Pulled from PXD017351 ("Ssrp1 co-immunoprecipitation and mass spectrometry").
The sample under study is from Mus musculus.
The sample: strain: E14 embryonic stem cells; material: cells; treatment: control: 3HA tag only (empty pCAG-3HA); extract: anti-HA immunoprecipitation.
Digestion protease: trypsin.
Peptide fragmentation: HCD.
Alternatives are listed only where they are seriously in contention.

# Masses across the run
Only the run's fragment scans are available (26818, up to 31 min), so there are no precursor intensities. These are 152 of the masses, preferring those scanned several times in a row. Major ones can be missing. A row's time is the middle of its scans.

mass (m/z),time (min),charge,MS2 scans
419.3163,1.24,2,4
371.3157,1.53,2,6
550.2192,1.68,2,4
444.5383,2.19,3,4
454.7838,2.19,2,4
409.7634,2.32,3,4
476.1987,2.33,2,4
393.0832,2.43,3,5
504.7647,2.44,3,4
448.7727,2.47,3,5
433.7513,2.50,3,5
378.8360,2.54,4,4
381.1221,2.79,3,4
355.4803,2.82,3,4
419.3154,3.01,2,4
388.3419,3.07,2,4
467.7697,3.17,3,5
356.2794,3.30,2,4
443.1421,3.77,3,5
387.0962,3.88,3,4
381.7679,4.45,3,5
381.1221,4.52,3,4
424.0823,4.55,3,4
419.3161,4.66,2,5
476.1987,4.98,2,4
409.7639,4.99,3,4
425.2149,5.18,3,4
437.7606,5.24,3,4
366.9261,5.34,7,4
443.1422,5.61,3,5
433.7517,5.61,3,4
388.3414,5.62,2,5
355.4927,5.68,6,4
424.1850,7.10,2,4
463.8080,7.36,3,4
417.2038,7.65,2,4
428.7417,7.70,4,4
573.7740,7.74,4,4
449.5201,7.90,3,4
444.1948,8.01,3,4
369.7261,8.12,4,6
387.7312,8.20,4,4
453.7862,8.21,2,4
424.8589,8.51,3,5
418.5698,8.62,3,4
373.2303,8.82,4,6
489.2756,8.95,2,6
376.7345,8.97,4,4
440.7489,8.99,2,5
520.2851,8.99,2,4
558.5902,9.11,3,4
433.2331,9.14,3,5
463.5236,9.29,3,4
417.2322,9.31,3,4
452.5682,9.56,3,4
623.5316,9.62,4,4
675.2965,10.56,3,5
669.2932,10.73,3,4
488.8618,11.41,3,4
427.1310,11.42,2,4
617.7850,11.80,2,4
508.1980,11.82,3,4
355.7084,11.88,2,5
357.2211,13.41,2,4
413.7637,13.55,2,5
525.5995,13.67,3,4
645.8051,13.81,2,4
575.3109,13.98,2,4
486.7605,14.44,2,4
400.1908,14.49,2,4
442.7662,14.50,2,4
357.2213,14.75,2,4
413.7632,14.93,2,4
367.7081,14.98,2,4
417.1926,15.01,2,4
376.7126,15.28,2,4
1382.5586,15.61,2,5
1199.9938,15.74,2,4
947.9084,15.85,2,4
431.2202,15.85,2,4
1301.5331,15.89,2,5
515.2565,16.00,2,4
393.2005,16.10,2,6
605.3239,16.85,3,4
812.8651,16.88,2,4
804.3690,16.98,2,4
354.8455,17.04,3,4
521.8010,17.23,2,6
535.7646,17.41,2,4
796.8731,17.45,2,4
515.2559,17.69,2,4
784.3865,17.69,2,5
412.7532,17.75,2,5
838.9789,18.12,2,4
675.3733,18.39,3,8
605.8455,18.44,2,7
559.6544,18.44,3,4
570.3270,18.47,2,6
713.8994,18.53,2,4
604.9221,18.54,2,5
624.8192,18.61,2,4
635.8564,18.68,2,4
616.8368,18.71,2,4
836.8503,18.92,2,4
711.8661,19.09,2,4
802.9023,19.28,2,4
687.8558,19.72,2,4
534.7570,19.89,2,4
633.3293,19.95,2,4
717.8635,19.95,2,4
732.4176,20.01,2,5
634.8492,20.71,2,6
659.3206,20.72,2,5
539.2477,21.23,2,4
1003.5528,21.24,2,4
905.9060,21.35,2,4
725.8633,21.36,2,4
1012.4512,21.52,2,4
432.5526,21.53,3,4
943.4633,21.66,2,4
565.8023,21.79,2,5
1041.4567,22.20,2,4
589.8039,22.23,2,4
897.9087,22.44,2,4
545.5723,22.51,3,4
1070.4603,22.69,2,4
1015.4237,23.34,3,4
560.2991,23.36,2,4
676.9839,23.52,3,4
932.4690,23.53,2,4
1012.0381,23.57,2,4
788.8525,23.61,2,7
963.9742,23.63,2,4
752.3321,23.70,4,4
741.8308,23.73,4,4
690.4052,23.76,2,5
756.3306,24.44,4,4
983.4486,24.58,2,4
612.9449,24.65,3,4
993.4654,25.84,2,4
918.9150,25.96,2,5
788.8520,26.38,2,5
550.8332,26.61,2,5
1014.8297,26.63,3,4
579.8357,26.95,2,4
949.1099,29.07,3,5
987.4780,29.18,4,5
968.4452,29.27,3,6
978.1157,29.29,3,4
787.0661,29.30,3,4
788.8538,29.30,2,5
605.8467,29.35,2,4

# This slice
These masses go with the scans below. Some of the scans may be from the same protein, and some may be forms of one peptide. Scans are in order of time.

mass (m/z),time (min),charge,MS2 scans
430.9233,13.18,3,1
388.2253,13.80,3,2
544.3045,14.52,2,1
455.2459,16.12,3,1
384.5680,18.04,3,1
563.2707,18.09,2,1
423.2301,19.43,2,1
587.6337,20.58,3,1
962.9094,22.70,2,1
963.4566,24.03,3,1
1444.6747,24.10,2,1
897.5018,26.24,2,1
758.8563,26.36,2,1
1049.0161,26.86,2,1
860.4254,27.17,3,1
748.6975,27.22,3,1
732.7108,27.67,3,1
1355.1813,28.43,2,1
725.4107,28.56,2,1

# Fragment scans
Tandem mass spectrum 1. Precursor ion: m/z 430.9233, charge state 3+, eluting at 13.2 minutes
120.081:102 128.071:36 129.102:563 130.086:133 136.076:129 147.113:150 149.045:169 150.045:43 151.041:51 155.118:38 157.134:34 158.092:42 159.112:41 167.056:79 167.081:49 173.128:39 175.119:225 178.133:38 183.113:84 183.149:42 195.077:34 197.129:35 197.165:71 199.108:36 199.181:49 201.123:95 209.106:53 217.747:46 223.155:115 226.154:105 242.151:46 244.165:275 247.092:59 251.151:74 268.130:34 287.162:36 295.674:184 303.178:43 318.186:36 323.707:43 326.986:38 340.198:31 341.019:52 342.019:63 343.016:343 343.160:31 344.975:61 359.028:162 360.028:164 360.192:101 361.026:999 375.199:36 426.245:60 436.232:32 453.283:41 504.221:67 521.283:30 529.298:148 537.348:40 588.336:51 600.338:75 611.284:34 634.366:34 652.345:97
Fragment matches:
129.10  y1-H2O
130.09  y1-NH3
147.11  y1
226.15  y2-H2O
244.17  y2
360.19  y7-H2O++
529.30  y5
537.35  b5-NH3
600.34  y6
Candidates, best first:
1) KLLQAHAPSTPK [0.90]

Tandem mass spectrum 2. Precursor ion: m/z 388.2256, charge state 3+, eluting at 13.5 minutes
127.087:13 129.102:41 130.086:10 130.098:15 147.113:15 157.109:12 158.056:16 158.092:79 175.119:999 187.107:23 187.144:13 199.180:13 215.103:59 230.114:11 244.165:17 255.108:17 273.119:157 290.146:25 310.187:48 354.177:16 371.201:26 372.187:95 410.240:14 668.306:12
Fragment matches:
129.10  y1-H2O
130.09  y1-NH3
147.11  y1
199.18  a2
244.17  y2
Candidates, best first:
1) LLQAHAPSTPK [0.60]

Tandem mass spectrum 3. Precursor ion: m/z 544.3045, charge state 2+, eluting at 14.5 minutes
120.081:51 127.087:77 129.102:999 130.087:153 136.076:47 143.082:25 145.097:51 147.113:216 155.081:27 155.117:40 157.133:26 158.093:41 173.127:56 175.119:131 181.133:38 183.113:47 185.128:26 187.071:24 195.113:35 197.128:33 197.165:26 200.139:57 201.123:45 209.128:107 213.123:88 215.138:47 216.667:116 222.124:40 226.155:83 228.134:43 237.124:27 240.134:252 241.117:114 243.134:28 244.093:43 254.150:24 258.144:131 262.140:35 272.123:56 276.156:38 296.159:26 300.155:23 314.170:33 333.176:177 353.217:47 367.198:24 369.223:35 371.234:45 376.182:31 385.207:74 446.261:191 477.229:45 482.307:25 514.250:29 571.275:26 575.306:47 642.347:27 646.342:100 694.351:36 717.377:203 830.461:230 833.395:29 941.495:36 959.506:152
Fragment matches:
129.10  y1-H2O
130.09  y1-NH3
143.08  internal-AA
147.11  y1
157.13  internal-IA-CO
185.13  internal-IA
187.07  internal-GE
215.14  internal-EI-CO
240.13  b2-H2O
241.12  b2-NH3
243.13  internal-EI
258.14  b2
272.12  internal-AAE
276.16  y2
296.16  internal-EIA-H2O
300.16  internal-ELG
314.17  internal-EIA
333.18  y3
353.22  b3-H2O
371.23  b3
385.21  internal-EIAA
446.26  y4
575.31  y5
642.35  b6
646.34  y6
717.38  y7
830.46  y8
941.50  b9
959.51  y9
Candidates, best first:
1) KEIAAELGEK [0.99]

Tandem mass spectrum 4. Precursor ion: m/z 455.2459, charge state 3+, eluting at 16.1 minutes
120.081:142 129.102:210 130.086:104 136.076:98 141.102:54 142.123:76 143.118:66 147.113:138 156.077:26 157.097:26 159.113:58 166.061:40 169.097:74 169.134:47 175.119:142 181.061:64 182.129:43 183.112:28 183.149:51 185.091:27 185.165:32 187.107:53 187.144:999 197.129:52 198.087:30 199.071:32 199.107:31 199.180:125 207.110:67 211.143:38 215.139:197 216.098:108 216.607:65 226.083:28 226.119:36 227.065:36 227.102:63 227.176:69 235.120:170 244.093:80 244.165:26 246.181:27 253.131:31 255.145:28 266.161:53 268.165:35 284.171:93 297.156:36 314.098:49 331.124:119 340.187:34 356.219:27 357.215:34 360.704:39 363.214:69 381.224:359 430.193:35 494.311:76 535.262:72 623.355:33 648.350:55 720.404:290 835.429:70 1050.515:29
Fragment matches:
129.10  y1-H2O
130.09  y1-NH3
147.11  y1
159.11  internal-VS-CO
169.10  internal-VS-H2O
183.15  internal-LP-CO
187.11  internal-VS
187.14  a2
197.13  b2-H2O
198.09  internal-SQ-H2O
199.11  internal-PE-CO
211.14  internal-LP
215.14  b2
216.10  internal-SQ
227.10  internal-PE
235.12  internal-PH
244.09  internal-QD
266.16  y2-H2O
284.17  y2
331.12  internal-SQD
340.19  internal-PEL
360.70  y6++
363.21  y3-H2O
381.22  y3
430.19  internal-VSQD
494.31  y4
623.36  y5
720.40  y6
835.43  y7
1050.52  y9
Candidates, best first:
1) TIVSQDPELPHK [0.99]

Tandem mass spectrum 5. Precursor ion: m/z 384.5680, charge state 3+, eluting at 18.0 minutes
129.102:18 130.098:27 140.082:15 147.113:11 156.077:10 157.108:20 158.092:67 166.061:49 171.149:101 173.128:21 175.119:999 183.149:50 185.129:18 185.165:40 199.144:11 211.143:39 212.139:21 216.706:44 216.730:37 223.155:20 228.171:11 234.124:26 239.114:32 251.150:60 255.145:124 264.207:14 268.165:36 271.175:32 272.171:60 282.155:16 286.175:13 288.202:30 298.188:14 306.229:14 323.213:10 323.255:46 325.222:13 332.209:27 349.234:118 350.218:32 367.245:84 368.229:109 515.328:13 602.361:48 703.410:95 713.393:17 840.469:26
Fragment matches:
157.11  y1-H2O
158.09  y1-NH3
171.15  a2
175.12  y1
199.14  b2
223.16  internal-IH-CO
239.11  internal-HT
251.15  internal-IH
271.18  y2-NH3
288.20  y2
350.22  internal-VIH
515.33  y4
602.36  y5
703.41  y6
840.47  y7
Candidates, best first:
1) VVIHTSNLIR [0.99]

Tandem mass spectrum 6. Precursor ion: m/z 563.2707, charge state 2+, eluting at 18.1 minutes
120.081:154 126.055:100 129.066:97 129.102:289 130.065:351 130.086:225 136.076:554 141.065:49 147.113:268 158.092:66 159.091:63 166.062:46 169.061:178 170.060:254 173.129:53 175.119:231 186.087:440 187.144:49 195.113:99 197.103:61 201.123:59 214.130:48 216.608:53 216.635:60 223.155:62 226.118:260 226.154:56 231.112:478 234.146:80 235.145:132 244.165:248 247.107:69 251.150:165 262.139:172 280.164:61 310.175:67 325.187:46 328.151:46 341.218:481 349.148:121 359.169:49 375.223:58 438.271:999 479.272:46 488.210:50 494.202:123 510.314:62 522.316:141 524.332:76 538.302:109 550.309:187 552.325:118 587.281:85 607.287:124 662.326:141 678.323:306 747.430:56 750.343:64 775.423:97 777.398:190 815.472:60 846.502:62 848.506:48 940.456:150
Fragment matches:
136.08  immonium Y
158.09  a2
169.06  b2-NH3
175.12  y1
186.09  b2
349.15  b3
494.20  y4
607.29  y5
678.32  y6
777.40  y7
940.46  y8
Candidates, best first:
1) GQYVALAC[+58.0055]SR [0.90]

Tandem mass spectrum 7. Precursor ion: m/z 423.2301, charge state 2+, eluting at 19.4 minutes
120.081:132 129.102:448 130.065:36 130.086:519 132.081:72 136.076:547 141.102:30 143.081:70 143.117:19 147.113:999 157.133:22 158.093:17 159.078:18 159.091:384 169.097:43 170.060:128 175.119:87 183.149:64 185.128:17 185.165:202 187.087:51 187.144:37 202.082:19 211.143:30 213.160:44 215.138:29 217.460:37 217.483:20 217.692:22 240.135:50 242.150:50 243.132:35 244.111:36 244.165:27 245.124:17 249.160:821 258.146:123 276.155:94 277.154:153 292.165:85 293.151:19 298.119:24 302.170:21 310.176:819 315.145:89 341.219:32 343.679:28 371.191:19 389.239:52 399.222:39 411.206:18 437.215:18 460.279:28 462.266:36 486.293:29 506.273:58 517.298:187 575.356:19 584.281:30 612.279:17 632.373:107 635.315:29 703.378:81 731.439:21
Fragment matches:
129.10  y1-H2O
130.09  y1-NH3
143.08  b2
147.11  y1
159.09  immonium W
242.15  internal-GAL
258.15  y2-H2O
276.16  y2
315.15  internal-AWG
343.68  y6-NH3++
371.19  internal-GALE
389.24  y3
460.28  y4
517.30  y5
703.38  y6
Candidates, best first:
1) AAWGALEK [0.99]

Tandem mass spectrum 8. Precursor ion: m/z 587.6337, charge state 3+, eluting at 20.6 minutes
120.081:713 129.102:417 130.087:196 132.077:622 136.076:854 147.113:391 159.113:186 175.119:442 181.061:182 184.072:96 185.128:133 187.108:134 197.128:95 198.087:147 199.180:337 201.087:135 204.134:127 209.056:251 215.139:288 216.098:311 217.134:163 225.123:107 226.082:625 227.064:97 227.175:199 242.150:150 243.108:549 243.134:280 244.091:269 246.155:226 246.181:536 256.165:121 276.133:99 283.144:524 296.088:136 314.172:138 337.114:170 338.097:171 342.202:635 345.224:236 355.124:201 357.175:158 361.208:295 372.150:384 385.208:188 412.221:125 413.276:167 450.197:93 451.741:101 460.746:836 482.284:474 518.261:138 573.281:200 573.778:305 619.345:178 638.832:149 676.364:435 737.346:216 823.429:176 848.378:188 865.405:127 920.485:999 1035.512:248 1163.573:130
Fragment matches:
120.08  immonium F
175.12  y1
199.18  internal-LI-CO
215.14  internal-EL-CO
216.10  internal-QD-CO
225.12  internal-EL-H2O
226.08  b2-NH3
227.18  internal-LI
242.15  internal-IQ
243.11  b2
243.13  internal-EL
244.09  internal-QD
246.16  y2
345.22  y3
355.12  b3-NH3
357.18  internal-IQD
372.15  b3
412.22  y7++
460.75  y8++
482.28  y4
518.26  y9++
573.28  y10-H2O++
573.78  y10-NH3++
619.35  y5
638.83  y11++
676.36  y6
823.43  y7
920.49  y8
1035.51  y9
1163.57  y10
Candidates, best first:
1) NQELIQDPFGHHVAR [0.99]

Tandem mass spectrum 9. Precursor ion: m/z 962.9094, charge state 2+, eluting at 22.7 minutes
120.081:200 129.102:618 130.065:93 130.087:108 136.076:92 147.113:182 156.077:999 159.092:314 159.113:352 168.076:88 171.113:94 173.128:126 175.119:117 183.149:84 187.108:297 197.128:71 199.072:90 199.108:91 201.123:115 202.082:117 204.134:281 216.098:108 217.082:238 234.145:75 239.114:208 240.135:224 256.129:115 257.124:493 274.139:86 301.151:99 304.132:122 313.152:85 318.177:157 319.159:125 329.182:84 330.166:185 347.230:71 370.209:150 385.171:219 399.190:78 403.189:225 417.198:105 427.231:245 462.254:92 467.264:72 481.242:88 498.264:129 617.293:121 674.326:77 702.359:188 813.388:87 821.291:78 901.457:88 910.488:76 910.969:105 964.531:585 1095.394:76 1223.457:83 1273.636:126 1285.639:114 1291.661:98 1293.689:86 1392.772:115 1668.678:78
Fragment matches:
120.08  immonium F
156.08  y1
239.11  y2-H2O
240.14  b2-H2O
257.12  y2
329.18  b3
370.21  y3
481.24  y4-NH3
498.26  y4
702.36  y6
813.39  y7-NH3
821.29  b7
1095.39  b9
1223.46  b10
1668.68  b14
Candidates, best first:
1) KEAESC[+58.0055]DC[+58.0055]LQGFQLTH [0.90]

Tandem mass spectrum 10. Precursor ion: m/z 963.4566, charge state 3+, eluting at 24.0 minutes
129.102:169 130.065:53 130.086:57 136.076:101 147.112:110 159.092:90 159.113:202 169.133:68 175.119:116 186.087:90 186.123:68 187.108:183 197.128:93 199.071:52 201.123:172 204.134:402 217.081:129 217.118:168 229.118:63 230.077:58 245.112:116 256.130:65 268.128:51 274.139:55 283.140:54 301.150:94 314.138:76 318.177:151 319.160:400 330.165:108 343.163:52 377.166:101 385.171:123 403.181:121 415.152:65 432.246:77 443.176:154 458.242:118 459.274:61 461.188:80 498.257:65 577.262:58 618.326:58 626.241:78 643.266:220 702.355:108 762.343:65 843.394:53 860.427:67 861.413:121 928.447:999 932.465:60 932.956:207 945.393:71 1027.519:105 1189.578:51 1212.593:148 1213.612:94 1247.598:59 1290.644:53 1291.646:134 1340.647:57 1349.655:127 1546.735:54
Fragment matches:
136.08  immonium Y
175.12  y1
201.12  a2
229.12  b2
283.14  internal-NAP
343.16  b3
458.24  internal-PVFN
459.27  y4
577.26  internal-PSTYQ
626.24  b6-NH3
643.27  b6
702.36  y6
928.45  y8
1027.52  y9
1212.59  y11
1340.65  y12
Candidates, best first:
1) DINDNAPVFNPSTYQGQVPENEVNAR [0.90]

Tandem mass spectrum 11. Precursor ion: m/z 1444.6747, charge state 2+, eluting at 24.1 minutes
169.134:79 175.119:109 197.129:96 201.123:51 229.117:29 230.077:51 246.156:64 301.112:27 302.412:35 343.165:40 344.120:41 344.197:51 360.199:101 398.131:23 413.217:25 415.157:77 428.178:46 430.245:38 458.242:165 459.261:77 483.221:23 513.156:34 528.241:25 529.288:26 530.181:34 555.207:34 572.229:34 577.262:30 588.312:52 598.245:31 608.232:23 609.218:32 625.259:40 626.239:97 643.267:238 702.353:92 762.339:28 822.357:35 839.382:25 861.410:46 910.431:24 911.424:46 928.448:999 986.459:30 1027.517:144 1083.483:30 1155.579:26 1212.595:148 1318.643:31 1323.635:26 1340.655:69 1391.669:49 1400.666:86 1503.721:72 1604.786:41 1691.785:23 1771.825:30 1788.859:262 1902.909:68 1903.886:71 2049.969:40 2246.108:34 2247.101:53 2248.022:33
The same neutral mass as scan 10, in a different charge state and at about the same time. The peaks in common include scan 10's b3, b6, y1, y6, y8, y9, y11 and y12.
Fragment matches:
169.13  internal-PV-CO
175.12  y1
197.13  internal-PV
201.12  a2
229.12  b2
230.08  internal-ND
246.16  y2
301.11  internal-DNA
343.17  b3
344.12  internal-NDN
344.20  internal-PVF
360.20  y3
413.22  internal-QGQV
415.16  internal-NDNA
458.24  internal-PVFN
459.26  y4
555.21  b5-NH3
572.23  b5
577.26  internal-PSTYQ
588.31  y5
625.26  b6-H2O
626.24  b6-NH3
643.27  b6
702.35  y6
822.36  b8-NH3
839.38  b8
910.43  y8-H2O
911.42  y8-NH3
928.45  y8
986.46  b9
1027.52  y9
1083.48  b10-NH3
1155.58  y10
1212.60  y11
1323.64  y12-NH3
1340.66  y12
1503.72  y13
1604.79  y14
1691.79  y15
1771.83  y16-NH3
1788.86  y16
1902.91  y17
2049.97  y18
2246.11  y20
2247.10  y20 iso1
Candidates, best first:
1) DINDNAPVFNPSTYQGQVPENEVNAR [0.99]

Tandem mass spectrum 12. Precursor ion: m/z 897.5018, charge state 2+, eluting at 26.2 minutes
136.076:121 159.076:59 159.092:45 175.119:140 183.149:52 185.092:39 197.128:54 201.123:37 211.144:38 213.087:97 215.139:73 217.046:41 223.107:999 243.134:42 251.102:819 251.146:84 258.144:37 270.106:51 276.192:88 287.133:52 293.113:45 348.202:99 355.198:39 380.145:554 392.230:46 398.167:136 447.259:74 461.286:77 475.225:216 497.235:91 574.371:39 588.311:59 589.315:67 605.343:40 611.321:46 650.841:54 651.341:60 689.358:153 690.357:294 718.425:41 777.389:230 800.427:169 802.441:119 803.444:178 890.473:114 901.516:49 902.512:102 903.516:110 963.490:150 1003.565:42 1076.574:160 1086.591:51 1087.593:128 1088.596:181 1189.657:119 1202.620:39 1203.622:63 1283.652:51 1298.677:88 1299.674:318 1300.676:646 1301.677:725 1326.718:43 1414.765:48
Fragment matches:
136.08  immonium Y
159.08  b2
175.12  y1
258.14  b3
355.20  b4
605.34  b6
718.43  b7
800.43  y7
963.49  y8
1076.57  y9
1189.66  y10
1326.72  y11
Candidates, best first:
1) SAVPLHLIYPSVENVR [0.90]

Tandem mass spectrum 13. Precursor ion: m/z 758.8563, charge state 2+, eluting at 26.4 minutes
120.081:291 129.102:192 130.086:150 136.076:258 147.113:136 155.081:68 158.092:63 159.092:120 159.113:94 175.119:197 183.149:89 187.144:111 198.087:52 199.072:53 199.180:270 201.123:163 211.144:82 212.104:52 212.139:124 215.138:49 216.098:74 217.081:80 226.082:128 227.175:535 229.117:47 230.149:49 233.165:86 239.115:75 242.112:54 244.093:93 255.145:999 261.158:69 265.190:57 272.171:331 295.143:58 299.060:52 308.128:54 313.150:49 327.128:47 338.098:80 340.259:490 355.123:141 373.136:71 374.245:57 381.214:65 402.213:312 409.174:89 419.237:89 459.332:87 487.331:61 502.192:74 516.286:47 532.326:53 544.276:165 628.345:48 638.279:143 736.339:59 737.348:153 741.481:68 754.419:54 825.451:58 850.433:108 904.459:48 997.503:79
Fragment matches:
120.08  immonium F
129.10  y1-H2O
130.09  y1-NH3
147.11  y1
216.10  a2
226.08  b2-H2O
244.09  b2
308.13  y2
355.12  b3-H2O
373.14  b3
409.17  y3
502.19  b4-H2O
638.28  y5
737.35  y6
850.43  y7
997.50  y8
Candidates, best first:
1) ENEFFIVTQTC[+58.0055]K [0.90]

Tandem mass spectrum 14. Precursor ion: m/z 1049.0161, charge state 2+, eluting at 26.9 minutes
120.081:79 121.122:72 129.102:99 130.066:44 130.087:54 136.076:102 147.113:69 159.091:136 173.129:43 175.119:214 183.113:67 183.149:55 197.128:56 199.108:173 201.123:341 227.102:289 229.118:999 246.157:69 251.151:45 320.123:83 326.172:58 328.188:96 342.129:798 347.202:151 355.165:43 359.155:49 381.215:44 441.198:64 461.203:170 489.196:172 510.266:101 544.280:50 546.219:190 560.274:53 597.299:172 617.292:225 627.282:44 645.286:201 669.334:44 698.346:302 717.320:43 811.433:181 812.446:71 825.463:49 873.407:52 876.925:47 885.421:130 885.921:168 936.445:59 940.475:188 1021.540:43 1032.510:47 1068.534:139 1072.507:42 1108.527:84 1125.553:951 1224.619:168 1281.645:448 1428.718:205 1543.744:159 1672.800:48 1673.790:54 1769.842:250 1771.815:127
Fragment matches:
120.08  immonium F
136.08  immonium Y
175.12  y1
197.13  internal-VP
199.11  internal-PE-CO
201.12  a2
227.10  internal-PE
229.12  b2
246.16  y2
320.12  internal-DFG
326.17  internal-EVP
328.19  b3
342.13  internal-PED
347.20  y3
441.20  internal-VPED
489.20  internal-PEDF
510.27  y4
546.22  internal-PEDFG
597.30  y5
645.29  internal-PEDFGV
698.35  y6
811.43  y7
873.41  b8
885.42  y16++
885.92  y16++ iso1
940.48  y8
1068.53  y9
1108.53  y10-NH3
1125.55  y10
1224.62  y11
1281.65  y12
1428.72  y13
1543.74  y14
1672.80  y15
1673.79  y15 iso1
1769.84  y16
Candidates, best first:
1) VEVPEDFGVGQEITSYTAR [0.99]

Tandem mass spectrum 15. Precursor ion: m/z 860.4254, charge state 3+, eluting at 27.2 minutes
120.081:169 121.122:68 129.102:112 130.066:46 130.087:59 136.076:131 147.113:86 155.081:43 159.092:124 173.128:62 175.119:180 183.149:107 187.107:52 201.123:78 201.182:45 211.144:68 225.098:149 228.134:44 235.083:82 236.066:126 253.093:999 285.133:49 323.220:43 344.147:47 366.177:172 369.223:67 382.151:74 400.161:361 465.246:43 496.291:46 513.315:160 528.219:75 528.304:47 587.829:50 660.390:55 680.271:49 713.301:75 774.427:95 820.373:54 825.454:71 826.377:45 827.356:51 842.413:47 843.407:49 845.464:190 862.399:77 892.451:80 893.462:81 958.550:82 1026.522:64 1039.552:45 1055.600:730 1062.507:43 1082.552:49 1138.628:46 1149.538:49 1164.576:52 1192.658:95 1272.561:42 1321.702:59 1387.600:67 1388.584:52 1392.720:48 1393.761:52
Fragment matches:
120.08  immonium F
173.13  internal-SL-CO
175.12  y1
183.15  internal-PI-CO
201.12  internal-SL
211.14  internal-PI
225.10  a2
235.08  b2-H2O
253.09  b2
285.13  internal-HF
382.15  b3-H2O
400.16  b3
496.29  y4-NH3
513.32  y4
528.22  b4
528.30  y9++
713.30  b6
774.43  y6
826.38  b7
845.46  y7
958.55  y8
1026.52  y18++
1055.60  y9
1192.66  y10
1321.70  y11
1387.60  b12
Candidates, best first:
1) DHFQGQLC[+58.0055]SLAEHPIANFPLQR [0.90]

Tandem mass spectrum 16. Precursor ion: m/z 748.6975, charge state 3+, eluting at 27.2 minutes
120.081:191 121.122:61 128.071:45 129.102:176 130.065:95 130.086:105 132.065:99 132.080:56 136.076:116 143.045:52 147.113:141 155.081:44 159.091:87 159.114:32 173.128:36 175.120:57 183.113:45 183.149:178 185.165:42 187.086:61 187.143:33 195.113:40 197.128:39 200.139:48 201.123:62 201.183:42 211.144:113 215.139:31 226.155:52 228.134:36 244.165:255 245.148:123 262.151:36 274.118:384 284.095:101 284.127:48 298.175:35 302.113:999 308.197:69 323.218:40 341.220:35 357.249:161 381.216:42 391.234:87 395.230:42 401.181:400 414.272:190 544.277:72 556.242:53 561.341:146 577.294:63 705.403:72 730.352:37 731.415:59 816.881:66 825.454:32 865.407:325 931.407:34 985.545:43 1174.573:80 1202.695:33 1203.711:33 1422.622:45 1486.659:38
Fragment matches:
120.08  immonium F
129.10  y1-H2O
130.09  y1-NH3
147.11  y1
159.09  immonium W
173.13  internal-IS-CO
183.11  internal-IS-H2O
183.15  internal-IP-CO
195.11  internal-PP
201.12  internal-IS
211.14  internal-IP
226.16  y2-H2O
244.17  y2
274.12  a2
298.18  internal-PIS
302.11  b2
308.20  internal-IPP
391.23  y3
395.23  internal-PPIS
401.18  b3
556.24  internal-PPISC[+58.0055]
577.29  y5
816.88  y14++
865.41  y15++
1174.57  y10
1422.62  y12
Candidates, best first:
1) DWVIPPISC[+58.0055]PENEKGEFPK as its M+1 isotope [0.90]

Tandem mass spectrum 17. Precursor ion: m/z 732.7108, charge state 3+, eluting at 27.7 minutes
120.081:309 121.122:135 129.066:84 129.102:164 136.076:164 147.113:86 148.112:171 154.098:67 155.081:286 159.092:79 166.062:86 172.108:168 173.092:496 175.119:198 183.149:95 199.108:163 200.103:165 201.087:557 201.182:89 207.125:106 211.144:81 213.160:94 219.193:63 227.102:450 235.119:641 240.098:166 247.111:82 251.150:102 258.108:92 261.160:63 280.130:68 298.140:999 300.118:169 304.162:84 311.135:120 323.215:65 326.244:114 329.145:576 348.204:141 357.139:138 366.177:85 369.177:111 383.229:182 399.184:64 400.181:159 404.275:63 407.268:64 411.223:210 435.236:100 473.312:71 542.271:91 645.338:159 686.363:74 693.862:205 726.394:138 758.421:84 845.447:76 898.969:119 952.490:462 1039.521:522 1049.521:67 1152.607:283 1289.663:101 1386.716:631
Fragment matches:
120.08  immonium F
136.08  immonium Y
172.11  internal-QA-CO
173.09  a2
175.12  y1
183.15  internal-LP-CO
199.11  internal-PE-CO
200.10  internal-QA
201.09  b2
207.13  internal-PH-CO
211.14  internal-LP
227.10  internal-PE
235.12  internal-PH
240.10  internal-EQ-H2O
251.15  internal-HL
258.11  internal-EQ
280.13  internal-APE-H2O
298.14  internal-APE
311.14  b3-H2O
329.15  b3
348.20  internal-LPH
369.18  internal-APEA
400.18  b4
411.22  internal-PEAL
435.24  internal-PHLS
542.27  y4
645.34  y11++
693.86  y12++
726.39  y6
898.97  y16++
952.49  y8
1039.52  y9
1152.61  y10
1289.66  y11
1386.72  y12
Candidates, best first:
1) AEQAPEALPHLSPEALGYFR [0.99]

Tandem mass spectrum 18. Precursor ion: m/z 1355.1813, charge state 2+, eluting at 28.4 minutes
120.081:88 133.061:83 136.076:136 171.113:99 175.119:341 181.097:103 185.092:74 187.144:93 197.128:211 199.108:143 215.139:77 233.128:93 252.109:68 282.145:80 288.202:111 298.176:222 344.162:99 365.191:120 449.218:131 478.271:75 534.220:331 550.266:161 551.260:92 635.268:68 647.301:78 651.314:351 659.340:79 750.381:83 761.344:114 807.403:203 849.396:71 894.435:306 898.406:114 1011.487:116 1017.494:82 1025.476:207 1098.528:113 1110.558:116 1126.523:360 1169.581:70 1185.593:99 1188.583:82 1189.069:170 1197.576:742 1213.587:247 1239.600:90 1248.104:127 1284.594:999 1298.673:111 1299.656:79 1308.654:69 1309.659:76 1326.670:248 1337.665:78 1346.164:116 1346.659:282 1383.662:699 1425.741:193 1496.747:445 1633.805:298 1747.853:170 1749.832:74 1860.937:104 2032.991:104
Fragment matches:
136.08  immonium Y
171.11  internal-TP-CO
175.12  y1
181.10  internal-TP-H2O
187.14  a2
197.13  b2-H2O
199.11  internal-TP
215.14  b2
252.11  internal-NH
288.20  y2
298.18  b3-H2O
365.19  internal-LNH
449.22  y3
534.22  internal-PTYGD
550.27  y4
647.30  internal-PTYGDL
651.31  y5
659.34  b6-H2O
750.38  y6
807.40  y7
849.40  b8
894.44  y8
1025.48  y9
1098.53  y20++
1126.52  y10
1185.59  a11
1189.07  y22-NH3++
1213.59  b11
1248.10  y23++
1284.59  y12
1298.67  a12
1308.65  b12-H2O
1309.66  b12-H2O iso1
1326.67  b12
1346.16  prec-H2O++
1346.66  prec-NH3++
1383.66  y13
1425.74  b13
1496.75  y14
1633.81  y15
1747.85  y16
1860.94  y17
2032.99  y19
Candidates, best first:
1) LTTPTYGDLNHLVSATMSGVTTC[+58.0055]LR [0.90]

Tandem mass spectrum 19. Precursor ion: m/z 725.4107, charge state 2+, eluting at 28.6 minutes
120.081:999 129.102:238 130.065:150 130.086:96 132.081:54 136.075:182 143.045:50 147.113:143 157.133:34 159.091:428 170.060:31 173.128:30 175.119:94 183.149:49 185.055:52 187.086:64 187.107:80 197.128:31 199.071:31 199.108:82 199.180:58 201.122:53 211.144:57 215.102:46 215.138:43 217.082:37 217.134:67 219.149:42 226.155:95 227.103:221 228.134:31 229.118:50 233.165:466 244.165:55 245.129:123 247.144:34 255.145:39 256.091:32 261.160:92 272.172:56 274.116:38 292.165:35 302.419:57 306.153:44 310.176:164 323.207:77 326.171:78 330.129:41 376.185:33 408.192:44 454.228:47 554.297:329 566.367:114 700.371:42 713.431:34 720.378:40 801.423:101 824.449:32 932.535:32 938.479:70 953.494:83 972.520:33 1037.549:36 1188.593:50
Fragment matches:
120.08  immonium F
129.10  y1-H2O
130.09  y1-NH3
147.11  y1
157.13  a2
159.09  immonium W
310.18  y6++
720.38  y7
932.54  y9
Candidates, best first:
1) LAWFLVTSANLSK [0.90]

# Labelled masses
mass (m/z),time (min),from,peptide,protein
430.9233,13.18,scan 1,KLLQAHAPSTPK,Tdp1
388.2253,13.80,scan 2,LLQAHAPSTPK (uncertain),"Tdp1, if the peptide is right"
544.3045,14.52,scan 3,KEIAAELGEK,Nop9
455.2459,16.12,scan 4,TIVSQDPELPHK,Cdh1
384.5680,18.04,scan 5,VVIHTSNLIR,Tdp1
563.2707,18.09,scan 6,GQYVALAC[+58.0055]SR,Nop9
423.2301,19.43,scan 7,AAWGALEK,Tdp1
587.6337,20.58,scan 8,NQELIQDPFGHHVAR,Nop9
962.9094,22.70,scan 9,KEAESC[+58.0055]DC[+58.0055]LQGFQLTH,Tubb5 (or a close relative)
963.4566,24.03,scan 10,DINDNAPVFNPSTYQGQVPENEVNAR,Cdh1
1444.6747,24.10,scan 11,DINDNAPVFNPSTYQGQVPENEVNAR,Cdh1
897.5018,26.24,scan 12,SAVPLHLIYPSVENVR,Tdp1
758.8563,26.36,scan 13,ENEFFIVTQTC[+58.0055]K,Kng1
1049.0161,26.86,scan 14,VEVPEDFGVGQEITSYTAR,Cdh1
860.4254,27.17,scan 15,DHFQGQLC[+58.0055]SLAEHPIANFPLQR,Nop9
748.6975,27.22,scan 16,DWVIPPISC[+58.0055]PENEKGEFPK as its M+1 isotope,Cdh1
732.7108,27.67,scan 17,AEQAPEALPHLSPEALGYFR,Nop9
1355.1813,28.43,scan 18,LTTPTYGDLNHLVSATMSGVTTC[+58.0055]LR,Tubb5 (or a close relative)
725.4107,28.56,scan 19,LAWFLVTSANLSK,Tdp1

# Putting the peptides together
- Scans 1, 5, 7, 12 and 19: 5 peptides of Tyrosyl-DNA phosphodiesterase 1 (Tdp1, Q8BJ37). These scans cover residues 278-287, 378-389, 434-449 and 508-528 of its 609 residues. Scan 2 may belong here too.
- Scans 3, 6, 8, 15 and 17: 5 peptides of Nucleolar protein 9 (Nop9, Q8BMC4). These scans cover residues 47-66, 350-371, 550-559 and 578-602 of its 636 residues.
- Scans 4, 10, 11, 14 and 16: 4 peptides of Cadherin-1 (Cdh1, P09803). These scans cover residues 157-175, 305-316, 369-394 and 495-513 of its 884 residues.
- Scans 9 and 18: 2 peptides of Tubulin beta-5 chain (Tubb5, P99024). These scans cover residues 122-137 and 217-241 of its 444 residues. Each could also come from a close relative.